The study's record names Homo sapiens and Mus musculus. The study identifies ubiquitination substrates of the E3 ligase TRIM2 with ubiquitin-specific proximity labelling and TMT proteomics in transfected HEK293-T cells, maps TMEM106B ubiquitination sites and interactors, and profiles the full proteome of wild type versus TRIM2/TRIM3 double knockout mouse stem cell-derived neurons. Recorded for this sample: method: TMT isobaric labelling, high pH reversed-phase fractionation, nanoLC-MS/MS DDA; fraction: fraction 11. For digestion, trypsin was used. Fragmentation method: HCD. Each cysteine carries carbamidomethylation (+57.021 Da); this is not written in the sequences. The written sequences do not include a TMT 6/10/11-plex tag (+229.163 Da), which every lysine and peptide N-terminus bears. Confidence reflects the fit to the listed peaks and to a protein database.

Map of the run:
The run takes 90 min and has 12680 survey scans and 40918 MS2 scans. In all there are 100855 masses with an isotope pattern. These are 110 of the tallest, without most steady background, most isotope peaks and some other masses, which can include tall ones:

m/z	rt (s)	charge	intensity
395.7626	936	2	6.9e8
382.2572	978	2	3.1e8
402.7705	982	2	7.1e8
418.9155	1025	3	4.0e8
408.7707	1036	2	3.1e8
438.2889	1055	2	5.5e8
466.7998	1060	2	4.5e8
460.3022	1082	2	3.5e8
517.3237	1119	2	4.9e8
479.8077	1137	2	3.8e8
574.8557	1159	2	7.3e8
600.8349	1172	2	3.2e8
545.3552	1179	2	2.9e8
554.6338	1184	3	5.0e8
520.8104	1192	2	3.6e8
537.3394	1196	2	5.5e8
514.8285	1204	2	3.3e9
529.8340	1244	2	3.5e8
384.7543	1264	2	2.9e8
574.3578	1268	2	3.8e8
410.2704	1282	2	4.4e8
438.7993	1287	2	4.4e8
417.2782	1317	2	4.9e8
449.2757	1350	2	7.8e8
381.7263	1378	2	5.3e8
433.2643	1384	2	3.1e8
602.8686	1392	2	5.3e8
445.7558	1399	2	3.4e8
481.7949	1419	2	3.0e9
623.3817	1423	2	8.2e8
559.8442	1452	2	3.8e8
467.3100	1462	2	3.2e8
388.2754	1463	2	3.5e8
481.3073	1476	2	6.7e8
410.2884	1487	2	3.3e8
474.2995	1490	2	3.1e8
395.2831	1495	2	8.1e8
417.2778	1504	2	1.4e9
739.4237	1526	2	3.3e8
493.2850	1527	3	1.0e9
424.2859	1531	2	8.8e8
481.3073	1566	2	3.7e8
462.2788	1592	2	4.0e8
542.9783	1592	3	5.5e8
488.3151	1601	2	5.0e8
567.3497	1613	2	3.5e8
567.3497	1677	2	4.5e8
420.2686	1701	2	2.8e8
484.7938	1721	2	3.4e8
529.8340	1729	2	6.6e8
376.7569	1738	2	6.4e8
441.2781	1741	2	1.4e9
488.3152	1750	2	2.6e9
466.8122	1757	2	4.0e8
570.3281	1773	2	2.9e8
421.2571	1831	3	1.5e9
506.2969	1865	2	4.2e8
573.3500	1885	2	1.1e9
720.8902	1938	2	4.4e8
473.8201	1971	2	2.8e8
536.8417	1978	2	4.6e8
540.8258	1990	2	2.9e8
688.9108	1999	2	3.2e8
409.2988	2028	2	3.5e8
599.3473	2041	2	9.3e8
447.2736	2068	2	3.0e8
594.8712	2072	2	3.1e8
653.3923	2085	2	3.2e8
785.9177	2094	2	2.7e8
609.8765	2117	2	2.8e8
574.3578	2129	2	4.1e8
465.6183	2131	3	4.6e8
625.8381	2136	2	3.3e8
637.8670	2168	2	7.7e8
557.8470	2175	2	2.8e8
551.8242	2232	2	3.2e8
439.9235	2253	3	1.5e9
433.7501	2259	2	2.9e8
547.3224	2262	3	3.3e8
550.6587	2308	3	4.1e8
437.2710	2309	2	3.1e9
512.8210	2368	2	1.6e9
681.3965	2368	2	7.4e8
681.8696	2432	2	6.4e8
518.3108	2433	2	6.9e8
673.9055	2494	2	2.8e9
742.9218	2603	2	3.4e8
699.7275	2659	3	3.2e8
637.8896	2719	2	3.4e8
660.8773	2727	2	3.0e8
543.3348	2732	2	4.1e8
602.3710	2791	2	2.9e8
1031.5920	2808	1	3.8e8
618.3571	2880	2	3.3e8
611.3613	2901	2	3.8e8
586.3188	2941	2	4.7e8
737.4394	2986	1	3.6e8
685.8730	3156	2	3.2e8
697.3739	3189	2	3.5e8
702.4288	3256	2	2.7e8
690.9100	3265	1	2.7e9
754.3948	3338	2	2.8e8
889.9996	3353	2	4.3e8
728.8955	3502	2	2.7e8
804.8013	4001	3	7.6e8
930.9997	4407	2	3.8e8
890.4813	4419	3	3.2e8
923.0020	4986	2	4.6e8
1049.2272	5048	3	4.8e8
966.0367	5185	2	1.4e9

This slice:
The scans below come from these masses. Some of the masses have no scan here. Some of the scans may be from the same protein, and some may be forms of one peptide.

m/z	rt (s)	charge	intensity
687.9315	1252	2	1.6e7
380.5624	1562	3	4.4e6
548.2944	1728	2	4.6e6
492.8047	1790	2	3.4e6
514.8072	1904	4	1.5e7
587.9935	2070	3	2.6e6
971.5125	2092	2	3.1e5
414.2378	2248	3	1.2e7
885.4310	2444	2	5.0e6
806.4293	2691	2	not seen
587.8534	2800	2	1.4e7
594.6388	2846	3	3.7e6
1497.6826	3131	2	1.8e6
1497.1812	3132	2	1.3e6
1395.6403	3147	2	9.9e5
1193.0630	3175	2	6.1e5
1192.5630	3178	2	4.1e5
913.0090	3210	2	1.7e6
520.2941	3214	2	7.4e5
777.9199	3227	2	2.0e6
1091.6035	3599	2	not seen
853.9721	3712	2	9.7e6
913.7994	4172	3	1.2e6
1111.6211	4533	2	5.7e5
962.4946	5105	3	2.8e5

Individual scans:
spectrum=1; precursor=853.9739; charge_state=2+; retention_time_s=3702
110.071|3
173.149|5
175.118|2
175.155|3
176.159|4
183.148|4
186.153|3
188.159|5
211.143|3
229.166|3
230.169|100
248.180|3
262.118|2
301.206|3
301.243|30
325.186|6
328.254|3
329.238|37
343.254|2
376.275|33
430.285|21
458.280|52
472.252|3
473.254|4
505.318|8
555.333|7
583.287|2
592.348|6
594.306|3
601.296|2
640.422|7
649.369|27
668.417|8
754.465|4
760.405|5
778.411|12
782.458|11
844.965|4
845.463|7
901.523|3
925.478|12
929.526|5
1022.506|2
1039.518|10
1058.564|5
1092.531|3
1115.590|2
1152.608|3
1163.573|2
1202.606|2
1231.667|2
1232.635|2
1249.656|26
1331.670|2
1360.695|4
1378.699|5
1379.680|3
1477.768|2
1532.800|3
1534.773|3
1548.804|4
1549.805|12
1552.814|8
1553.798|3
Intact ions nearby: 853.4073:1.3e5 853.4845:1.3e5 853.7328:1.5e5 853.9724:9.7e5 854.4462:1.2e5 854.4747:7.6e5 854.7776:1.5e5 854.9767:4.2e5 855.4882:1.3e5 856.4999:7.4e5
Peptide call: VEPLNFEGSEK [confident]
Annotation: [(183.15, "int PL-CO"), (211.14, "int PL"), (230.17, "cleaved tag"), (262.12, "int NF"), (301.24, "a1"), (325.19, "int PLN"), (329.24, "b1"), (376.28, "y1"), (430.29, "a2"), (458.28, "b2"), (472.25, "int PLNF"), (505.32, "y2"), (555.33, "b3"), (592.35, "y3"), (601.30, "int PLNFE"), (640.42, "a4"), (649.37, "y4"), (668.42, "b4"), (754.47, "a5"), (760.41, "y5-H2O"), (778.41, "y5"), (782.46, "b5"), (844.97, "precursor-H2O²⁺"), (845.46, "precursor-NH3²⁺"), (925.48, "y6"), (929.53, "b6"), (1022.51, "y7-NH3"), (1039.52, "y7"), (1058.56, "b7"), (1115.59, "b8"), (1152.61, "y8"), (1232.64, "y9-NH3"), (1249.66, "y9"), (1331.67, "b10"), (1360.70, "y10-H2O"), (1378.70, "y10")]

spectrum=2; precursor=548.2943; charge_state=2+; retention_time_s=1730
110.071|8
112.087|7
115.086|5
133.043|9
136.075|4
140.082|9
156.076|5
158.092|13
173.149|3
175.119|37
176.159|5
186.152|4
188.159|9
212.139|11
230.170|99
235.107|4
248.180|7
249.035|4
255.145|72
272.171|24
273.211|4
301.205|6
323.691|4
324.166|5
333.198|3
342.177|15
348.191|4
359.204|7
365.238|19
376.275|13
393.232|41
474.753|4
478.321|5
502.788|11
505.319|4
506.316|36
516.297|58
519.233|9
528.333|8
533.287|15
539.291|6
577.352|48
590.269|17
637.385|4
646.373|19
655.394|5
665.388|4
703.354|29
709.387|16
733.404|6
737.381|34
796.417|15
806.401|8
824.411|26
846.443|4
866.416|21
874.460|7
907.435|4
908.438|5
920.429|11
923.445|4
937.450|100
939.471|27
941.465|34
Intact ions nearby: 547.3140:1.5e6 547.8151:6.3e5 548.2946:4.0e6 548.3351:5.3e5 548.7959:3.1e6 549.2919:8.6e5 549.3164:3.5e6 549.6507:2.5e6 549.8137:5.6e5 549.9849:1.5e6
Peptide call: YLACSPR [confident]
Annotation: [(112.09, "Imm-R-NH3"), (133.04, "Imm-C(cam)"), (136.08, "Imm-Y"), (158.09, "y1-NH3"), (175.12, "y1"), (230.17, "cleaved tag"), (255.15, "y2-NH3"), (272.17, "y2"), (342.18, "y3-NH3"), (359.20, "y3"), (365.24, "a1"), (393.23, "b1"), (478.32, "a2"), (506.32, "b2"), (519.23, "y4"), (539.29, "precursor-H2O²⁺"), (577.35, "b3"), (590.27, "y5"), (703.35, "y6"), (709.39, "a4"), (737.38, "b4"), (796.42, "a5"), (806.40, "b5-H2O"), (824.41, "b5")]

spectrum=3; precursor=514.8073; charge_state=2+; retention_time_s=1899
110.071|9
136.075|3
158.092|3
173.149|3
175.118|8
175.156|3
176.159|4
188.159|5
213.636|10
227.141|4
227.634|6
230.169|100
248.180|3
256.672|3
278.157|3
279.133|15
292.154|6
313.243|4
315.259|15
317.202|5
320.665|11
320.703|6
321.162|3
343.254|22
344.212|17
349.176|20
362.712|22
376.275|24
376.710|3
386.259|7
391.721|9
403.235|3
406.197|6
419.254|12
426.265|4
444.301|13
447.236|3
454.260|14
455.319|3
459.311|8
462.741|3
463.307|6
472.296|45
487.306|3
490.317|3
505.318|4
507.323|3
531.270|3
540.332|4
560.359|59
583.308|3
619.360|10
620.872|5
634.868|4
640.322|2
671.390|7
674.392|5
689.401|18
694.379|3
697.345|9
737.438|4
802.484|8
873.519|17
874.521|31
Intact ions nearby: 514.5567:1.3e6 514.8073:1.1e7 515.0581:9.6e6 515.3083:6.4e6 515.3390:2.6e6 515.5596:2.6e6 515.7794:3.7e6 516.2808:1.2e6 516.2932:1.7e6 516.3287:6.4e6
Peptide call: none found

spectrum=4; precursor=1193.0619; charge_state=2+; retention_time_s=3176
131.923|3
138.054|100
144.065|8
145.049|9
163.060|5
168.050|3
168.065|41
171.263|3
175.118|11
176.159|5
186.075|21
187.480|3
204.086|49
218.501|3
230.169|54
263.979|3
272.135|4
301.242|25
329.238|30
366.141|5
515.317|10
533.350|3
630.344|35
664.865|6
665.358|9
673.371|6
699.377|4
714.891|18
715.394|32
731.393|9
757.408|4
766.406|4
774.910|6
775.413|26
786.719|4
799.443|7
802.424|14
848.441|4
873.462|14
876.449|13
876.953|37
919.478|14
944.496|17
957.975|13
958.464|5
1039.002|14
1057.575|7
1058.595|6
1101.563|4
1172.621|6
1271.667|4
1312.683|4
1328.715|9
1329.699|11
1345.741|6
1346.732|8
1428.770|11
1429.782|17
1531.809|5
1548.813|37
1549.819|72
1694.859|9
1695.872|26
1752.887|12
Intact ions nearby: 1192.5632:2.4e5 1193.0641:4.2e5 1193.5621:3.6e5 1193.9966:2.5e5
Peptide call: VWDTAAALN(HexNAc2Hex3Fuc1)R picked at isotope +1 [fairly confident]
Annotation: [(138.05, "ox HexNAc fragment"), (144.07, "ox HexNAc fragment"), (168.07, "ox HexNAc-2H2O"), (175.12, "y1"), (186.08, "ox HexNAc-H2O"), (204.09, "ox HexNAc"), (230.17, "cleaved tag"), (272.14, "y2-NH3"), (301.24, "a1"), (329.24, "b1"), (366.14, "ox HexHexNAc"), (515.32, "b2"), (630.34, "b3"), (673.37, "Y0²⁺"), (699.38, "y7-NH3"), (731.39, "b4"), (774.91, "Y1²⁺"), (775.41, "Y1²⁺ iso1"), (802.42, "b5"), (873.46, "b6"), (876.45, "Y2²⁺"), (876.95, "Y2²⁺ iso1"), (944.50, "b7"), (1057.58, "b8"), (1345.74, "Y0"), (1548.81, "Y1"), (1549.82, "Y1 iso1"), (1694.86, "Y1+Fuc"), (1695.87, "Y1+Fuc iso1")]

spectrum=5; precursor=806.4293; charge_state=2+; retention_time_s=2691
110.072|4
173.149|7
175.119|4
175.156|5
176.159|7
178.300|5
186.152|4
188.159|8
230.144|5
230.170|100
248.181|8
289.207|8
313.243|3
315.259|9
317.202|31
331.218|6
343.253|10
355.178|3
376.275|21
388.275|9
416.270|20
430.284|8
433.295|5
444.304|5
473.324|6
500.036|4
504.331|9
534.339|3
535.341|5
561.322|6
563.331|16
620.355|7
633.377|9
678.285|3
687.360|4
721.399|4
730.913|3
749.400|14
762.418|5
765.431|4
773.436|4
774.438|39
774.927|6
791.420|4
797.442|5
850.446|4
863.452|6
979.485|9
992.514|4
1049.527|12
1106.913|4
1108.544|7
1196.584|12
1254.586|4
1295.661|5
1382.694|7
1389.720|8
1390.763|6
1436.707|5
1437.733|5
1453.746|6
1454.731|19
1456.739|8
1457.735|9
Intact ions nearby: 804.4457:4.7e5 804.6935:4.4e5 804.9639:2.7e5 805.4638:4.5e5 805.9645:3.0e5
Peptide call: SVFGETEEQK [fairly confident]
Annotation: [(230.17, "cleaved tag"), (289.21, "a1"), (317.20, "b1"), (376.28, "y1"), (388.28, "a2"), (416.27, "b2"), (504.33, "y2"), (535.34, "a3"), (563.33, "b3"), (620.36, "b4"), (633.38, "y3"), (749.40, "b5"), (762.42, "y4"), (797.44, "precursor-H2O²⁺"), (850.45, "b6"), (863.45, "y5"), (979.49, "b7"), (992.51, "y6"), (1049.53, "y7"), (1108.54, "b8"), (1196.58, "y8"), (1295.66, "y9")]

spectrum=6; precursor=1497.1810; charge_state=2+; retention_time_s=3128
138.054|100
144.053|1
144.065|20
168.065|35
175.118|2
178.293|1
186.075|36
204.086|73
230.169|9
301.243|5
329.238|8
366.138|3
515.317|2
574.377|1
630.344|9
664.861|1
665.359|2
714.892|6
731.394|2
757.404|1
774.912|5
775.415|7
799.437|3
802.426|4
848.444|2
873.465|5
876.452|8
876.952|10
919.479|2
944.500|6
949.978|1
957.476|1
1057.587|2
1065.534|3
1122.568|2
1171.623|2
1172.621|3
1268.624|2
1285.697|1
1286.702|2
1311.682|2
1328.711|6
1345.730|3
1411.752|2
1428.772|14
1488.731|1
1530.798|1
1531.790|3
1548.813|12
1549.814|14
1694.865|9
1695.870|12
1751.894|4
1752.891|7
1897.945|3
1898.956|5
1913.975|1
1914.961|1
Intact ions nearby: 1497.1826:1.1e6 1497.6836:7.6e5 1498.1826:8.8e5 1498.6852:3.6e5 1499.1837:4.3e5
Peptide call: VWDTAAALN(HexNAc5Hex3Fuc1)R [fairly confident]
Annotation: [(138.05, "ox HexNAc fragment"), (144.07, "ox HexNAc fragment"), (168.07, "ox HexNAc-2H2O"), (175.12, "y1"), (186.08, "ox HexNAc-H2O"), (204.09, "ox HexNAc"), (230.17, "cleaved tag"), (301.24, "a1"), (329.24, "b1"), (366.14, "ox HexHexNAc"), (515.32, "b2"), (630.34, "b3"), (731.39, "b4"), (774.91, "Y1²⁺"), (775.42, "Y1²⁺ iso1"), (802.43, "b5"), (873.47, "b6"), (876.45, "Y2²⁺"), (876.95, "Y2²⁺ iso1"), (944.50, "b7"), (957.48, "Y3²⁺"), (1057.59, "b8"), (1171.62, "b9"), (1172.62, "b9 iso1"), (1345.73, "Y0"), (1548.81, "Y1"), (1549.81, "Y1 iso1"), (1694.87, "Y1+Fuc"), (1695.87, "Y1+Fuc iso1"), (1751.89, "Y2"), (1752.89, "Y2 iso1"), (1897.95, "Y2+Fuc"), (1898.96, "Y2+Fuc iso1")]

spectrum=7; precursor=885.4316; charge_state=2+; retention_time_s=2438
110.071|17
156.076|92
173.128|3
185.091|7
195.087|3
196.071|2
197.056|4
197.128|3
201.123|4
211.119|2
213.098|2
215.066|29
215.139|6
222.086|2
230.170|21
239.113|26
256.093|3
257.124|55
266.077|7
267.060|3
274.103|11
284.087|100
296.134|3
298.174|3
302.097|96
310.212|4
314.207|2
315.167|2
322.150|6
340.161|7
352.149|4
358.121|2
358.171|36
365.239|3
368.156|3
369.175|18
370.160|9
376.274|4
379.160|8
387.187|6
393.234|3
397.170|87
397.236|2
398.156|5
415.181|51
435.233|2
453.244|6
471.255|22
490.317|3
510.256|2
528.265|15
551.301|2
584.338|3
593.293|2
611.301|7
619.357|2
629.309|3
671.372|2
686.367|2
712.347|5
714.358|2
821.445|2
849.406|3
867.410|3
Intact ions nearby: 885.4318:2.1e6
Peptide call: YTGYCNYENK [tentative]
Annotation: [(230.17, "cleaved tag"), (365.24, "a1"), (376.27, "y1"), (393.23, "b1"), (490.32, "y2"), (551.30, "b3"), (619.36, "y3"), (686.37, "a4"), (714.36, "b4")]

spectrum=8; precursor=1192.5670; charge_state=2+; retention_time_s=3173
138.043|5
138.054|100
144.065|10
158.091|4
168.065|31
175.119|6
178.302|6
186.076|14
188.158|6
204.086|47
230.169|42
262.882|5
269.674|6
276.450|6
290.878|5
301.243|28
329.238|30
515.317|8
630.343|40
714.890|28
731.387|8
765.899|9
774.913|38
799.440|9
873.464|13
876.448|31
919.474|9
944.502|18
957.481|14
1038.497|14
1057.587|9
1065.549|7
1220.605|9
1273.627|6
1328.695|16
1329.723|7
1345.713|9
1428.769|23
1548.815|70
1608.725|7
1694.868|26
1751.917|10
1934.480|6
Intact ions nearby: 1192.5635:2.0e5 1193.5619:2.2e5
Peptide call: VWDTAAALN(HexNAc2Hex3Fuc1)R [fairly confident]
Annotation: [(138.05, "ox HexNAc fragment"), (144.07, "ox HexNAc fragment"), (158.09, "y1-NH3"), (168.07, "ox HexNAc-2H2O"), (175.12, "y1"), (186.08, "ox HexNAc-H2O"), (204.09, "ox HexNAc"), (230.17, "cleaved tag"), (301.24, "a1"), (329.24, "b1"), (515.32, "b2"), (630.34, "b3"), (731.39, "b4"), (774.91, "Y1²⁺"), (873.46, "b6"), (876.45, "Y2²⁺"), (944.50, "b7"), (957.48, "Y3²⁺"), (1038.50, "Y4²⁺"), (1057.59, "b8"), (1548.82, "Y1"), (1694.87, "Y1+Fuc")]

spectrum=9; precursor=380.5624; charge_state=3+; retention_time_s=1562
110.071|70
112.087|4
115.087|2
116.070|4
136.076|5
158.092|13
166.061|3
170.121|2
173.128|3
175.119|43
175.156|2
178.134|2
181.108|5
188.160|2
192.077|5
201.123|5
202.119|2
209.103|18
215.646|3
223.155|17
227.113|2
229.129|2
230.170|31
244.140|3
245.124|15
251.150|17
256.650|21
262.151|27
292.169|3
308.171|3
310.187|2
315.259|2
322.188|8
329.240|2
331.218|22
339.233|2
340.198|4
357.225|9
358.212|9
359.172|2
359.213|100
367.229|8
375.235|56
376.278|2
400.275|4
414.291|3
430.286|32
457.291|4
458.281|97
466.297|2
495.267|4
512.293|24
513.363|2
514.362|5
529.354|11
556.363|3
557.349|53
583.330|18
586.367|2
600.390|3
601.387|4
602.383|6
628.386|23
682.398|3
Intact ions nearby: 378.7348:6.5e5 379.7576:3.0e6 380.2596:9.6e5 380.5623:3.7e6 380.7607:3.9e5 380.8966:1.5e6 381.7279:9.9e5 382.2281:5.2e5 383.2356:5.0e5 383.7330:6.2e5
Peptide call: EVVAHLSR [confident]
Annotation: [(110.07, "Imm-H"), (112.09, "Imm-R-NH3"), (158.09, "y1-NH3"), (173.13, "int LS-CO"), (175.12, "y1"), (181.11, "int AH-CO"), (201.12, "int LS"), (209.10, "int AH"), (223.16, "int HL-CO"), (230.17, "cleaved tag"), (244.14, "y2-H2O"), (245.12, "y2-NH3"), (251.15, "int HL"), (256.65, "y4²⁺"), (262.15, "y2"), (292.17, "y5²⁺"), (308.17, "int VAH"), (322.19, "int AHL"), (331.22, "a1"), (357.23, "y3-H2O"), (358.21, "y3-NH3"), (359.21, "b1"), (375.24, "y3"), (430.29, "a2"), (458.28, "b2"), (495.27, "y4-NH3"), (512.29, "y4"), (529.35, "a3"), (557.35, "b3"), (583.33, "y5"), (600.39, "a4"), (628.39, "b4"), (682.40, "y6")]

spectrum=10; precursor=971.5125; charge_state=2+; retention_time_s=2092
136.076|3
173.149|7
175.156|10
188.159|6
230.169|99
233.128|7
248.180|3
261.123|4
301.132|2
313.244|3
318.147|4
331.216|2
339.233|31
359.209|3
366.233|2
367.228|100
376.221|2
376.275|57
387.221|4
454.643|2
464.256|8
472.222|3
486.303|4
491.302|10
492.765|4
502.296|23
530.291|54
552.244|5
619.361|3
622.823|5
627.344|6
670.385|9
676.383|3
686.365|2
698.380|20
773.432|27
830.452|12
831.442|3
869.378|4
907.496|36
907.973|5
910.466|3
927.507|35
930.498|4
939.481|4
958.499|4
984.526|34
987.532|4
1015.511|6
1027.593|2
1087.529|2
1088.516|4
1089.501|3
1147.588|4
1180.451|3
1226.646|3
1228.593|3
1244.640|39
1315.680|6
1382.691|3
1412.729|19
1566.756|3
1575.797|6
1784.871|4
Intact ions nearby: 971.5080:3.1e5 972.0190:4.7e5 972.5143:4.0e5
Peptide call: HYPAPYGPGPGQDK [confident]
Annotation: [(136.08, "Imm-Y"), (230.17, "cleaved tag"), (233.13, "int YP-CO"), (261.12, "int YP"), (318.15, "int PYG"), (339.23, "a1"), (367.23, "b1"), (376.28, "y1"), (464.26, "y7²⁺"), (491.30, "y2"), (492.77, "y8²⁺"), (502.30, "a2"), (530.29, "b2"), (619.36, "y3"), (622.82, "y10²⁺"), (627.34, "b3"), (670.39, "a4"), (676.38, "y4"), (698.38, "b4"), (773.43, "y5"), (830.45, "y6"), (927.51, "y7"), (930.50, "a6"), (958.50, "b6"), (984.53, "y8"), (1015.51, "b7"), (1147.59, "y9"), (1226.65, "y10-H2O"), (1244.64, "y10"), (1315.68, "y11"), (1412.73, "y12"), (1566.76, "b13"), (1575.80, "y13")]

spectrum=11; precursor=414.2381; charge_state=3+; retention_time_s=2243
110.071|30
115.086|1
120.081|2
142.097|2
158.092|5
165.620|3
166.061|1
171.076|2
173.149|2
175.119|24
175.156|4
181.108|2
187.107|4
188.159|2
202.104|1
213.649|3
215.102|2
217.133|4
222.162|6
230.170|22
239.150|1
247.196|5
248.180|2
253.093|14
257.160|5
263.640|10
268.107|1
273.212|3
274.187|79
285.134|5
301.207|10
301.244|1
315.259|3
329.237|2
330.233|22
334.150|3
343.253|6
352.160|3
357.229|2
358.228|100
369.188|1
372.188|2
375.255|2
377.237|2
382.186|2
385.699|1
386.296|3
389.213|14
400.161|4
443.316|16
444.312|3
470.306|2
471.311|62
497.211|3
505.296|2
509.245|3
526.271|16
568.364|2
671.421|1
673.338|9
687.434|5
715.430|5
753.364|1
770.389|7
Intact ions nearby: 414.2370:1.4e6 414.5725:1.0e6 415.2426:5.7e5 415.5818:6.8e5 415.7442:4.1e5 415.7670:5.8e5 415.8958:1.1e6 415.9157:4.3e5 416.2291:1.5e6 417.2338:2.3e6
Peptide call: QIPFHDVR [confident]
Annotation: [(110.07, "Imm-H"), (120.08, "Imm-F"), (158.09, "y1-NH3"), (175.12, "y1"), (187.11, "int DV-CO"), (215.10, "int DV"), (230.17, "cleaved tag"), (253.09, "int HD"), (257.16, "y2-NH3"), (263.64, "y4²⁺"), (274.19, "y2"), (285.13, "int FH"), (330.23, "a1"), (352.16, "int HDV"), (358.23, "b1"), (372.19, "y3-NH3"), (382.19, "int PFH"), (385.70, "y6²⁺"), (389.21, "y3"), (400.16, "int FHD"), (443.32, "a2"), (471.31, "b2"), (497.21, "int PFHD"), (509.25, "y4-NH3"), (526.27, "y4"), (568.36, "b3"), (673.34, "y5"), (687.43, "a4"), (715.43, "b4"), (753.36, "y6-NH3"), (770.39, "y6")]

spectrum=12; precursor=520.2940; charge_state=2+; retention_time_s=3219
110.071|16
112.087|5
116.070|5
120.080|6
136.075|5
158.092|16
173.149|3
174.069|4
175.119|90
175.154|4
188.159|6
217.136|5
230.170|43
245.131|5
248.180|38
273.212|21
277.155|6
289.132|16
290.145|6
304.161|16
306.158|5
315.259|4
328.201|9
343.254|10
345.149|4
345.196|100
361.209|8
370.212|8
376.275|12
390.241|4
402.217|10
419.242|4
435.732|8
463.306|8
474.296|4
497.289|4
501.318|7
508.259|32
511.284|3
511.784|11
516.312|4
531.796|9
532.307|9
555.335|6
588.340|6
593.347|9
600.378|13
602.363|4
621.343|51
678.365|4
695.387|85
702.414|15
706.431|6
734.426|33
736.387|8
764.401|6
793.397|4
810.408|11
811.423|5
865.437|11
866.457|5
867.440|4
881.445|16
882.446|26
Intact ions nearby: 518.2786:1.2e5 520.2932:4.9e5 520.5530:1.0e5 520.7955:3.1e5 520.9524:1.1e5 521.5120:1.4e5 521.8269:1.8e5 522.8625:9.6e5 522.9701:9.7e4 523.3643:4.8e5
Peptide call: no reliable match

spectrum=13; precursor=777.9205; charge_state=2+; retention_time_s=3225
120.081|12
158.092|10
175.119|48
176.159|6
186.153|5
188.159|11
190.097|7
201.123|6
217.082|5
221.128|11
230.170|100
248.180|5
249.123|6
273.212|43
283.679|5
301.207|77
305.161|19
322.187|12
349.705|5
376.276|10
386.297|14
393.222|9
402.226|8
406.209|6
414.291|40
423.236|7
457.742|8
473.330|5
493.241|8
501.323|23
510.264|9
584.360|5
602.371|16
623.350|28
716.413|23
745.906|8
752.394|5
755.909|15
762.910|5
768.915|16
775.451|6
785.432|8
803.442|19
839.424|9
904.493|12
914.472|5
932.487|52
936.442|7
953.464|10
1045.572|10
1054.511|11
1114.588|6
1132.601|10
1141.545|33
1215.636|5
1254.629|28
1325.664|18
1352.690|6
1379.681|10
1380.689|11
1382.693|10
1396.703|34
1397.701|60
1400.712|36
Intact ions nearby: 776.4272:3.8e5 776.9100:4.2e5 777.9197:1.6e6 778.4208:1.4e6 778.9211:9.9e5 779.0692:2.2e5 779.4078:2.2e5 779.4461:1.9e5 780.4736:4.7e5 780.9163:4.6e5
Peptide call: AISTNSELSTFR [tentative] / ALSTNSELSTFR [tentative]
Annotation (top candidate): [(120.08, "Imm-F"), (158.09, "y1-NH3"), (175.12, "y1"), (201.12, "int IS"), (217.08, "int SE"), (221.13, "int TF-CO"), (230.17, "cleaved tag"), (249.12, "int TF"), (273.21, "a1"), (301.21, "b1"), (305.16, "y2-NH3"), (322.19, "y2"), (386.30, "a2"), (406.21, "y3-NH3"), (414.29, "b2"), (423.24, "y3"), (473.33, "a3"), (493.24, "y4-NH3"), (501.32, "b3"), (510.26, "y4"), (584.36, "b4-H2O"), (602.37, "b4"), (623.35, "y5"), (716.41, "b5"), (752.39, "y6"), (768.92, "precursor-H2O²⁺"), (775.45, "a6"), (785.43, "b6-H2O"), (803.44, "b6"), (839.42, "y7"), (904.49, "a7"), (914.47, "b7-H2O"), (932.49, "b7"), (936.44, "y8-NH3"), (953.46, "y8"), (1045.57, "b8"), (1054.51, "y9"), (1114.59, "b9-H2O"), (1132.60, "b9"), (1141.55, "y10"), (1215.64, "b10-H2O"), (1254.63, "y11")]

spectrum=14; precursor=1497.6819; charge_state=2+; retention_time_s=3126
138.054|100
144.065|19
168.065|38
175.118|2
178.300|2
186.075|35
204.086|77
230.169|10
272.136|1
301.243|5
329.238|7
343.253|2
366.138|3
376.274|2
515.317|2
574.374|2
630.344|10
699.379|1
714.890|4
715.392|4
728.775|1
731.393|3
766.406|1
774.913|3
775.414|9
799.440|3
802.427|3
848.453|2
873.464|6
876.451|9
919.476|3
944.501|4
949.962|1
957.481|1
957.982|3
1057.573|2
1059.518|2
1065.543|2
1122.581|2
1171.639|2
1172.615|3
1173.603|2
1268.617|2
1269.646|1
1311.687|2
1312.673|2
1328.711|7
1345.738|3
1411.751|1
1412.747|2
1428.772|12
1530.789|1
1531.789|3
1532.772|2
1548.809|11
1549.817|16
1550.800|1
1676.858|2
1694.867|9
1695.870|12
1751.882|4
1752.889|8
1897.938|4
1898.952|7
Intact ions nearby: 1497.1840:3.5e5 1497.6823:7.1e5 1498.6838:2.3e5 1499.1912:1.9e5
Peptide call: VWDTAAALN(HexNAc5Hex3Fuc1)R picked at isotope +1 [fairly confident]
Annotation: [(138.05, "ox HexNAc fragment"), (144.07, "ox HexNAc fragment"), (168.07, "ox HexNAc-2H2O"), (175.12, "y1"), (186.08, "ox HexNAc-H2O"), (204.09, "ox HexNAc"), (230.17, "cleaved tag"), (272.14, "y2-NH3"), (301.24, "a1"), (329.24, "b1"), (366.14, "ox HexHexNAc"), (515.32, "b2"), (630.34, "b3"), (699.38, "y7-NH3"), (731.39, "b4"), (774.91, "Y1²⁺"), (775.41, "Y1²⁺ iso1"), (802.43, "b5"), (873.46, "b6"), (876.45, "Y2²⁺"), (944.50, "b7"), (957.48, "Y3²⁺"), (957.98, "Y3²⁺ iso1"), (1345.74, "Y0"), (1548.81, "Y1"), (1549.82, "Y1 iso1"), (1694.87, "Y1+Fuc"), (1695.87, "Y1+Fuc iso1"), (1751.88, "Y2"), (1752.89, "Y2 iso1"), (1897.94, "Y2+Fuc"), (1898.95, "Y2+Fuc iso1")]

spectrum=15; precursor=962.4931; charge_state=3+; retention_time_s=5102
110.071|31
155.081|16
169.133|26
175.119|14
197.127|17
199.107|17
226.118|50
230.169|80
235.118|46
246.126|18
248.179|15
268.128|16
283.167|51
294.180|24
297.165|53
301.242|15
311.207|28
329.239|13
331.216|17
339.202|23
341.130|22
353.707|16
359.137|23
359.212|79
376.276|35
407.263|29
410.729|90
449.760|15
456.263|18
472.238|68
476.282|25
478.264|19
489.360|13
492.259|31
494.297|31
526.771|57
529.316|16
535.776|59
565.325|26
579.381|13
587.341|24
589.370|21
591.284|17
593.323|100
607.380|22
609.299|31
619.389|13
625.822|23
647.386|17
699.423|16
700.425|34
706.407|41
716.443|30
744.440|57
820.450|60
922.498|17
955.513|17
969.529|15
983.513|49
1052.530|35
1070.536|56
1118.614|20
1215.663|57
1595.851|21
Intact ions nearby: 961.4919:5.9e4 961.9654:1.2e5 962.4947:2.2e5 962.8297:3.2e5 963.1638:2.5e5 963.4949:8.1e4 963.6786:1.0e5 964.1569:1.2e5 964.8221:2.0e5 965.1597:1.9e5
Peptide call: EPHLNYSPTCLEPPVLSIHPGAID [confident]
Annotation: [(110.07, "Imm-H"), (155.08, "int PG"), (169.13, "int PV-CO"), (197.13, "int PV"), (199.11, "int PT"), (226.12, "int PGA"), (230.17, "cleaved tag"), (235.12, "int PH"), (294.18, "int PPV"), (297.17, "b3²⁺"), (331.22, "a1"), (339.20, "int PGAI"), (353.71, "b4²⁺"), (359.14, "int PTC"), (359.21, "b1"), (407.26, "int PPVL"), (410.73, "b5²⁺"), (456.26, "b2"), (472.24, "y5"), (492.26, "b6²⁺"), (494.30, "int PPVLS"), (526.77, "b7-H2O²⁺"), (535.78, "b7²⁺"), (565.33, "a3"), (591.28, "y6-H2O"), (593.32, "b3"), (607.38, "int PPVLSI"), (609.30, "y6"), (625.82, "b9-H2O²⁺"), (647.39, "int PVLSIH"), (706.41, "b4"), (820.45, "b5"), (922.50, "y9"), (955.51, "a6"), (983.51, "b6"), (1052.53, "b7-H2O"), (1070.54, "b7"), (1118.61, "y11"), (1215.66, "y12")]

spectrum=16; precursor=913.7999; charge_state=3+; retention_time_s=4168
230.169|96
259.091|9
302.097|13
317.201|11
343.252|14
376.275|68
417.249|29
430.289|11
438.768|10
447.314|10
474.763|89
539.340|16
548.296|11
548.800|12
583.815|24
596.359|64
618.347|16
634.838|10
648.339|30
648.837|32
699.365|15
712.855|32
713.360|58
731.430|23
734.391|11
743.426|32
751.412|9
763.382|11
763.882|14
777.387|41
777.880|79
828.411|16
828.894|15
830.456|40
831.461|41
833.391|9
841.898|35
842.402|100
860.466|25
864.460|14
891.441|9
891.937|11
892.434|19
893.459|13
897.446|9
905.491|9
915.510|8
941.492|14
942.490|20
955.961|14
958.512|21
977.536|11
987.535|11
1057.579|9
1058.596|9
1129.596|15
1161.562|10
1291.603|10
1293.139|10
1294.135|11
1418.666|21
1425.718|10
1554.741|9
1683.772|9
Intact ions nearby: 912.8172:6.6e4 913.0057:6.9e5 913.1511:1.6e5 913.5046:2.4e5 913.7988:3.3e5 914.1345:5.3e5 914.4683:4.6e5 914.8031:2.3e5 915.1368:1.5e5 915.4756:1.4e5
Peptide call: MKDDFAEEEEVQSFGYK [confident]
Annotation: [(230.17, "cleaved tag"), (376.28, "y1"), (417.25, "b3²⁺"), (474.76, "b4²⁺"), (539.34, "y2"), (548.30, "b5²⁺"), (548.80, "b5²⁺ iso1"), (583.82, "b6²⁺"), (596.36, "y3"), (648.34, "b7²⁺"), (648.84, "b7²⁺ iso1"), (712.86, "b8²⁺"), (743.43, "y4"), (777.39, "b9²⁺"), (830.46, "y5"), (831.46, "y5 iso1"), (833.39, "b10-NH3²⁺"), (841.90, "b10²⁺"), (891.44, "b11²⁺"), (891.94, "b11²⁺ iso1"), (892.43, "b11²⁺ iso2"), (941.49, "y6-NH3"), (958.51, "y6"), (1057.58, "y7")]

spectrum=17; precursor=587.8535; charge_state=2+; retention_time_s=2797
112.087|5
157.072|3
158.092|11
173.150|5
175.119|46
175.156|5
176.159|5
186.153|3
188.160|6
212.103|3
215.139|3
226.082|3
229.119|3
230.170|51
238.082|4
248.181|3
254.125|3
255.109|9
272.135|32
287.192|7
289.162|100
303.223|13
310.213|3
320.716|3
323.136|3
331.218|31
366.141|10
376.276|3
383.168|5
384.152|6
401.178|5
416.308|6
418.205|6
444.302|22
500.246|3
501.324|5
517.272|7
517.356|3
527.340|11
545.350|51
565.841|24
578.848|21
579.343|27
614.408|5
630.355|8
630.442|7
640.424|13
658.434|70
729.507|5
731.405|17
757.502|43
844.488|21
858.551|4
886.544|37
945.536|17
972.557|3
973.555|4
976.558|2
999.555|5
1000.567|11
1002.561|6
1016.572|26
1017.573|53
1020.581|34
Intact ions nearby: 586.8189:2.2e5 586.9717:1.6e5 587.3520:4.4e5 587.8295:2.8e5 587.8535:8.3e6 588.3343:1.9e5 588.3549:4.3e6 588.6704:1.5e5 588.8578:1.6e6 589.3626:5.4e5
Peptide call: TLTLVENR [confident]
Annotation: [(112.09, "Imm-R-NH3"), (158.09, "y1-NH3"), (175.12, "y1"), (215.14, "int LT"), (229.12, "int VE"), (230.17, "cleaved tag"), (272.14, "y2-NH3"), (289.16, "y2"), (303.22, "a1"), (331.22, "b1"), (401.18, "y3-NH3"), (416.31, "a2"), (418.21, "y3"), (444.30, "b2"), (500.25, "y4-NH3"), (517.27, "y4"), (517.36, "a3"), (527.34, "b3-H2O"), (545.35, "b3"), (578.85, "precursor-H2O²⁺"), (579.34, "precursor-NH3²⁺"), (630.36, "y5"), (630.44, "a4"), (640.42, "b4-H2O"), (658.43, "b4"), (729.51, "a5"), (731.41, "y6"), (757.50, "b5"), (844.49, "y7"), (858.55, "a6"), (886.54, "b6")]

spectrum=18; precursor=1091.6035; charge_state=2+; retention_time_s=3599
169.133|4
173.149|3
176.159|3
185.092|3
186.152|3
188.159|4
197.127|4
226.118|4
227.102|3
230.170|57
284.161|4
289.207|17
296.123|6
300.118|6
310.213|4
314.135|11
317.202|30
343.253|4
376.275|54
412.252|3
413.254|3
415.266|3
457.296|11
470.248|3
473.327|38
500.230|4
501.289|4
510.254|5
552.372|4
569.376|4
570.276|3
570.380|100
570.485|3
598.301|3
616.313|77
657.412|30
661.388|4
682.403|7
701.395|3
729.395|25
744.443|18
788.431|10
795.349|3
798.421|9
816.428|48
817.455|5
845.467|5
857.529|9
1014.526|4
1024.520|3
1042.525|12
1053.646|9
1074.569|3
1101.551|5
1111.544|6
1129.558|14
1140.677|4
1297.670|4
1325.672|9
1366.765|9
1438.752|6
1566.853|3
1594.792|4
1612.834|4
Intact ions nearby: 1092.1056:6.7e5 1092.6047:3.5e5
Peptide call: SPSDLSPESPVLSSPPK [confident]
Annotation: [(169.13, "int PV-CO"), (185.09, "int PS"), (197.13, "int PV"), (227.10, "int PE"), (230.17, "cleaved tag"), (284.16, "int SPV"), (289.21, "a1"), (296.12, "int SPE-H2O"), (300.12, "int PSD"), (310.21, "int PVL"), (314.14, "int SPE"), (317.20, "b1"), (376.28, "y1"), (473.33, "y2"), (500.23, "int PSDLS"), (501.29, "b3"), (510.25, "int PESPV"), (552.37, "y3-H2O"), (570.38, "y3"), (598.30, "b4-H2O"), (616.31, "b4"), (657.41, "y4"), (729.40, "b5"), (744.44, "y5"), (788.43, "a6"), (798.42, "b6-H2O"), (816.43, "b6"), (857.53, "y6"), (1014.53, "a8"), (1024.52, "b8-H2O"), (1042.53, "b8"), (1053.65, "y8"), (1111.54, "b9-H2O"), (1129.56, "b9"), (1140.68, "y9"), (1325.67, "b11"), (1366.77, "y11"), (1438.75, "b12"), (1594.79, "b14-H2O"), (1612.83, "b14")]

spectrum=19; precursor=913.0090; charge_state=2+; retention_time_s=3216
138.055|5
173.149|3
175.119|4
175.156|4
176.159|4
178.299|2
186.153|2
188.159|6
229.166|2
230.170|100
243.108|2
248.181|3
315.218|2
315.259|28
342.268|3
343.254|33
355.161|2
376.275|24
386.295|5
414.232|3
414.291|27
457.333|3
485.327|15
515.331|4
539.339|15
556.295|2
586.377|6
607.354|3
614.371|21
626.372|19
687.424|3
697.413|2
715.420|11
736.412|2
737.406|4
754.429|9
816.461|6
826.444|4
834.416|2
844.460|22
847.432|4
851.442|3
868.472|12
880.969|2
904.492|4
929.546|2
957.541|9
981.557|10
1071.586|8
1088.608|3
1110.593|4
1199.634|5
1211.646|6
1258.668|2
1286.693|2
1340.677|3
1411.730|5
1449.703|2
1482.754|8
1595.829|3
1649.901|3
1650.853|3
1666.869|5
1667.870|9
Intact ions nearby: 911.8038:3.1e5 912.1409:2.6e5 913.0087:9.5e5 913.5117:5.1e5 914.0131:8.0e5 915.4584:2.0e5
Peptide call: IAAETELNQSYK [confident]
Annotation: [(230.17, "cleaved tag"), (243.11, "int NQ"), (315.26, "a1"), (343.25, "b1"), (376.28, "y1"), (386.30, "a2"), (414.29, "b2"), (457.33, "a3"), (485.33, "b3"), (539.34, "y2"), (586.38, "a4"), (614.37, "b4"), (626.37, "y3"), (687.42, "a5"), (697.41, "b5-H2O"), (715.42, "b5"), (736.41, "y4-H2O"), (737.41, "y4-NH3"), (754.43, "y4"), (816.46, "a6"), (826.44, "b6-H2O"), (844.46, "b6"), (851.44, "y5-NH3"), (868.47, "y5"), (904.49, "precursor-NH3²⁺"), (929.55, "a7"), (957.54, "b7"), (981.56, "y6"), (1071.59, "b8"), (1110.59, "y7"), (1199.63, "b9"), (1211.65, "y8"), (1340.68, "y9"), (1411.73, "y10"), (1482.75, "y11")]

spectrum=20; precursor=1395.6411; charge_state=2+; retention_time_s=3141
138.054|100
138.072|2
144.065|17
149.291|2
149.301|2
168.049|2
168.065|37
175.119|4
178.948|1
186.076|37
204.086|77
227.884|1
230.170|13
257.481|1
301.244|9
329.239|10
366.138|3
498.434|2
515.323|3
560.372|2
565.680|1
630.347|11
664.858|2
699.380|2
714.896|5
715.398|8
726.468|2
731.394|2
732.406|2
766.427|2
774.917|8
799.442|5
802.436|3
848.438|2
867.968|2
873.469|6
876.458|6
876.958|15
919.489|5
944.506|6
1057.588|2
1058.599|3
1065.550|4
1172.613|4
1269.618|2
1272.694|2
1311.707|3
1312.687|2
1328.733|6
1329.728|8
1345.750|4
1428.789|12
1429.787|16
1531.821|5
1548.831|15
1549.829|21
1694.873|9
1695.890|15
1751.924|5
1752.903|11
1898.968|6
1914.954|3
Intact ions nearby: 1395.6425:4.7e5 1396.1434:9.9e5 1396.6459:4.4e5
Peptide call: VWDTAAALN(HexNAc4Hex3Fuc1)R [fairly confident]
Annotation: [(138.05, "ox HexNAc fragment"), (144.07, "ox HexNAc fragment"), (168.07, "ox HexNAc-2H2O"), (175.12, "y1"), (186.08, "ox HexNAc-H2O"), (204.09, "ox HexNAc"), (230.17, "cleaved tag"), (301.24, "a1"), (329.24, "b1"), (366.14, "ox HexHexNAc"), (515.32, "b2"), (630.35, "b3"), (699.38, "y7-NH3"), (731.39, "b4"), (774.92, "Y1²⁺"), (802.44, "b5"), (873.47, "b6"), (876.46, "Y2²⁺"), (944.51, "b7"), (1057.59, "b8"), (1345.75, "Y0"), (1548.83, "Y1"), (1549.83, "Y1 iso1"), (1694.87, "Y1+Fuc"), (1695.89, "Y1+Fuc iso1")]

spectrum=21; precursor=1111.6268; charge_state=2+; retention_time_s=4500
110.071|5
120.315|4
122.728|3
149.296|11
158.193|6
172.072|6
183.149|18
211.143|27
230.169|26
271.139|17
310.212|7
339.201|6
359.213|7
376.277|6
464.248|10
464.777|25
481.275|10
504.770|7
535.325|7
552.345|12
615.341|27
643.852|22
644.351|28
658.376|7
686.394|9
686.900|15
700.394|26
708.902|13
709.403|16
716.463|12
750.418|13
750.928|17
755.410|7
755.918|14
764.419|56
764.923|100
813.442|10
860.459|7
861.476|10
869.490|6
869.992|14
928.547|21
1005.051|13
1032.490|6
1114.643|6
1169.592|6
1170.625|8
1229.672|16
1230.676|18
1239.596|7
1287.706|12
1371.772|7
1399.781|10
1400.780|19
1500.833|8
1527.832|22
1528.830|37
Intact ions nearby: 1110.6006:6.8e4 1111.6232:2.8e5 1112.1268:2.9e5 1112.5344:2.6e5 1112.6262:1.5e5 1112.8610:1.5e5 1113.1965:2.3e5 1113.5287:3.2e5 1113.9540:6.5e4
Peptide call: EKPDSVDGLQPLVNGVP [confident]
Annotation: [(230.17, "cleaved tag"), (271.14, "int VNG"), (310.21, "int PLV"), (339.20, "int LQP"), (359.21, "b1"), (481.28, "int PLVNG"), (643.85, "b8²⁺"), (644.35, "b8²⁺ iso1"), (700.39, "b9²⁺"), (716.46, "b2"), (755.41, "b10-H2O²⁺"), (755.92, "b10-NH3²⁺"), (764.42, "b10²⁺"), (764.92, "b10²⁺ iso1"), (869.49, "b12²⁺"), (928.55, "b4"), (1114.64, "b6"), (1229.67, "b7"), (1230.68, "b7 iso1"), (1399.78, "b9"), (1527.83, "b10"), (1528.83, "b10 iso1")]

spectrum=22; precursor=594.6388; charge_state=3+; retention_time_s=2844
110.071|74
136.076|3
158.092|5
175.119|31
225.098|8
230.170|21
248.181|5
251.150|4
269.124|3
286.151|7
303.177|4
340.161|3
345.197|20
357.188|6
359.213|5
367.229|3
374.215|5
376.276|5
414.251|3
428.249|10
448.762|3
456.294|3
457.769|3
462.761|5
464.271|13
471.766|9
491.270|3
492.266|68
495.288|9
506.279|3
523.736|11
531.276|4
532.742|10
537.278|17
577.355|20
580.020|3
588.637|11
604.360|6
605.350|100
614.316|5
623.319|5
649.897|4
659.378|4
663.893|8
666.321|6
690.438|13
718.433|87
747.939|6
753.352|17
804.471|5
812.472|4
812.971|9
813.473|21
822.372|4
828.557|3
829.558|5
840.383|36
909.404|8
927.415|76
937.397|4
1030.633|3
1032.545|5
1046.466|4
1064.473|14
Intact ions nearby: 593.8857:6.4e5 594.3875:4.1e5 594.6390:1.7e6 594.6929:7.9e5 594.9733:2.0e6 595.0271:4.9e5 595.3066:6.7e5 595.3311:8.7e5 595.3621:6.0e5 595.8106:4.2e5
Peptide call: DFILHSSSEYAQR [confident]
Annotation: [(110.07, "Imm-H"), (136.08, "Imm-Y"), (158.09, "y1-NH3"), (175.12, "y1"), (225.10, "int HS"), (230.17, "cleaved tag"), (251.15, "int LH"), (286.15, "y2-NH3"), (303.18, "y2"), (345.20, "b1"), (357.19, "y3-NH3"), (374.22, "y3"), (428.25, "b5²⁺"), (462.76, "b6-H2O²⁺"), (464.27, "a2"), (471.77, "b6²⁺"), (492.27, "b2"), (506.28, "b7-H2O²⁺"), (523.74, "y9-H2O²⁺"), (532.74, "y9²⁺"), (537.28, "y4"), (577.36, "a3"), (588.64, "precursor-H2O³⁺"), (605.35, "b3"), (614.32, "b9-H2O²⁺"), (623.32, "b9²⁺"), (666.32, "y5"), (690.44, "a4"), (718.43, "b4"), (753.35, "y6"), (822.37, "y7-H2O"), (840.38, "y7"), (909.40, "y8-H2O"), (927.42, "y8"), (1046.47, "y9-H2O"), (1064.47, "y9")]

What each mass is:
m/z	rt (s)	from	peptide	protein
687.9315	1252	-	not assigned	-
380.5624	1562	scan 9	EVVAHLSR	Igsf3
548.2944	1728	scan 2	YLACSPR	Ttyh3
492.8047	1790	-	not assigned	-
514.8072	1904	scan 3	not assigned	-
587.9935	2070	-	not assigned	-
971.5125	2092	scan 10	HYPAPYGPGPGQDK	Hoxb6
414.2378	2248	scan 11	QIPFHDVR	Fmr1
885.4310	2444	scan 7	YTGYCNYENK (uncertain)	Hexb, if the peptide is right
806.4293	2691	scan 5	SVFGETEEQK	Hoxb6
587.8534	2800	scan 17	TLTLVENR	Igsf3
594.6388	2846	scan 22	DFILHSSSEYAQR	Igsf3
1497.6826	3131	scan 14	VWDTAAALN(HexNAc5Hex3Fuc1)R picked at isotope +1	Ttyh3
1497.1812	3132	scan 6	VWDTAAALN(HexNAc5Hex3Fuc1)R	Ttyh3
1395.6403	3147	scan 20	VWDTAAALN(HexNAc4Hex3Fuc1)R	Ttyh3
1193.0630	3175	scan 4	VWDTAAALN(HexNAc2Hex3Fuc1)R picked at isotope +1	Ttyh3
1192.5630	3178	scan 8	VWDTAAALN(HexNAc2Hex3Fuc1)R	Ttyh3
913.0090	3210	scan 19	IAAETELNQSYK	Ipo8
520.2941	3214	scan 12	not assigned	-
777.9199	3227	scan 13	AISTNSELSTFR (I or L uncertain)	Colec12
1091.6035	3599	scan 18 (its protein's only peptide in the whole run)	SPSDLSPESPVLSSPPK	Stmn3 (rests on one peptide)
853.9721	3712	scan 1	VEPLNFEGSEK	Hexb
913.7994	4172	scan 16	MKDDFAEEEEVQSFGYK	Colec12
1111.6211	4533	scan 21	EKPDSVDGLQPLVNGVP	Fmr1
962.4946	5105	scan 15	EPHLNYSPTCLEPPVLSIHPGAID	Igsf3

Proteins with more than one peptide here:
- Scans 2, 4, 6, 8, 14 and 20: 2 peptides of Protein tweety homolog 3 (Ttyh3, Q6P5F7). These scans cover residues 136-145 and 296-302 of its 524 residues.
- Scans 5 and 10: 2 peptides of Homeobox protein Hox-B6 (Hoxb6, P09023). These scans cover residues 38-51 and 113-122 of its 224 residues.
- Scans 9, 15, 17 and 22: 4 peptides of Immunoglobulin superfamily member 3 (Igsf3, Q6ZQA6). These scans cover residues 201-213, 688-695, 865-872 and 1171-1194 of its 1194 residues.
- Scans 11 and 21: 2 peptides of Fragile X messenger ribonucleoprotein 1 (Fmr1, P35922). These scans cover residues 41-48 and 598-614 of its 614 residues.
- Scans 13 and 16: 2 peptides of Collectin-12 (Colec12, Q8K4Q8). These scans cover residues 1-17 and 101-112 of its 742 residues.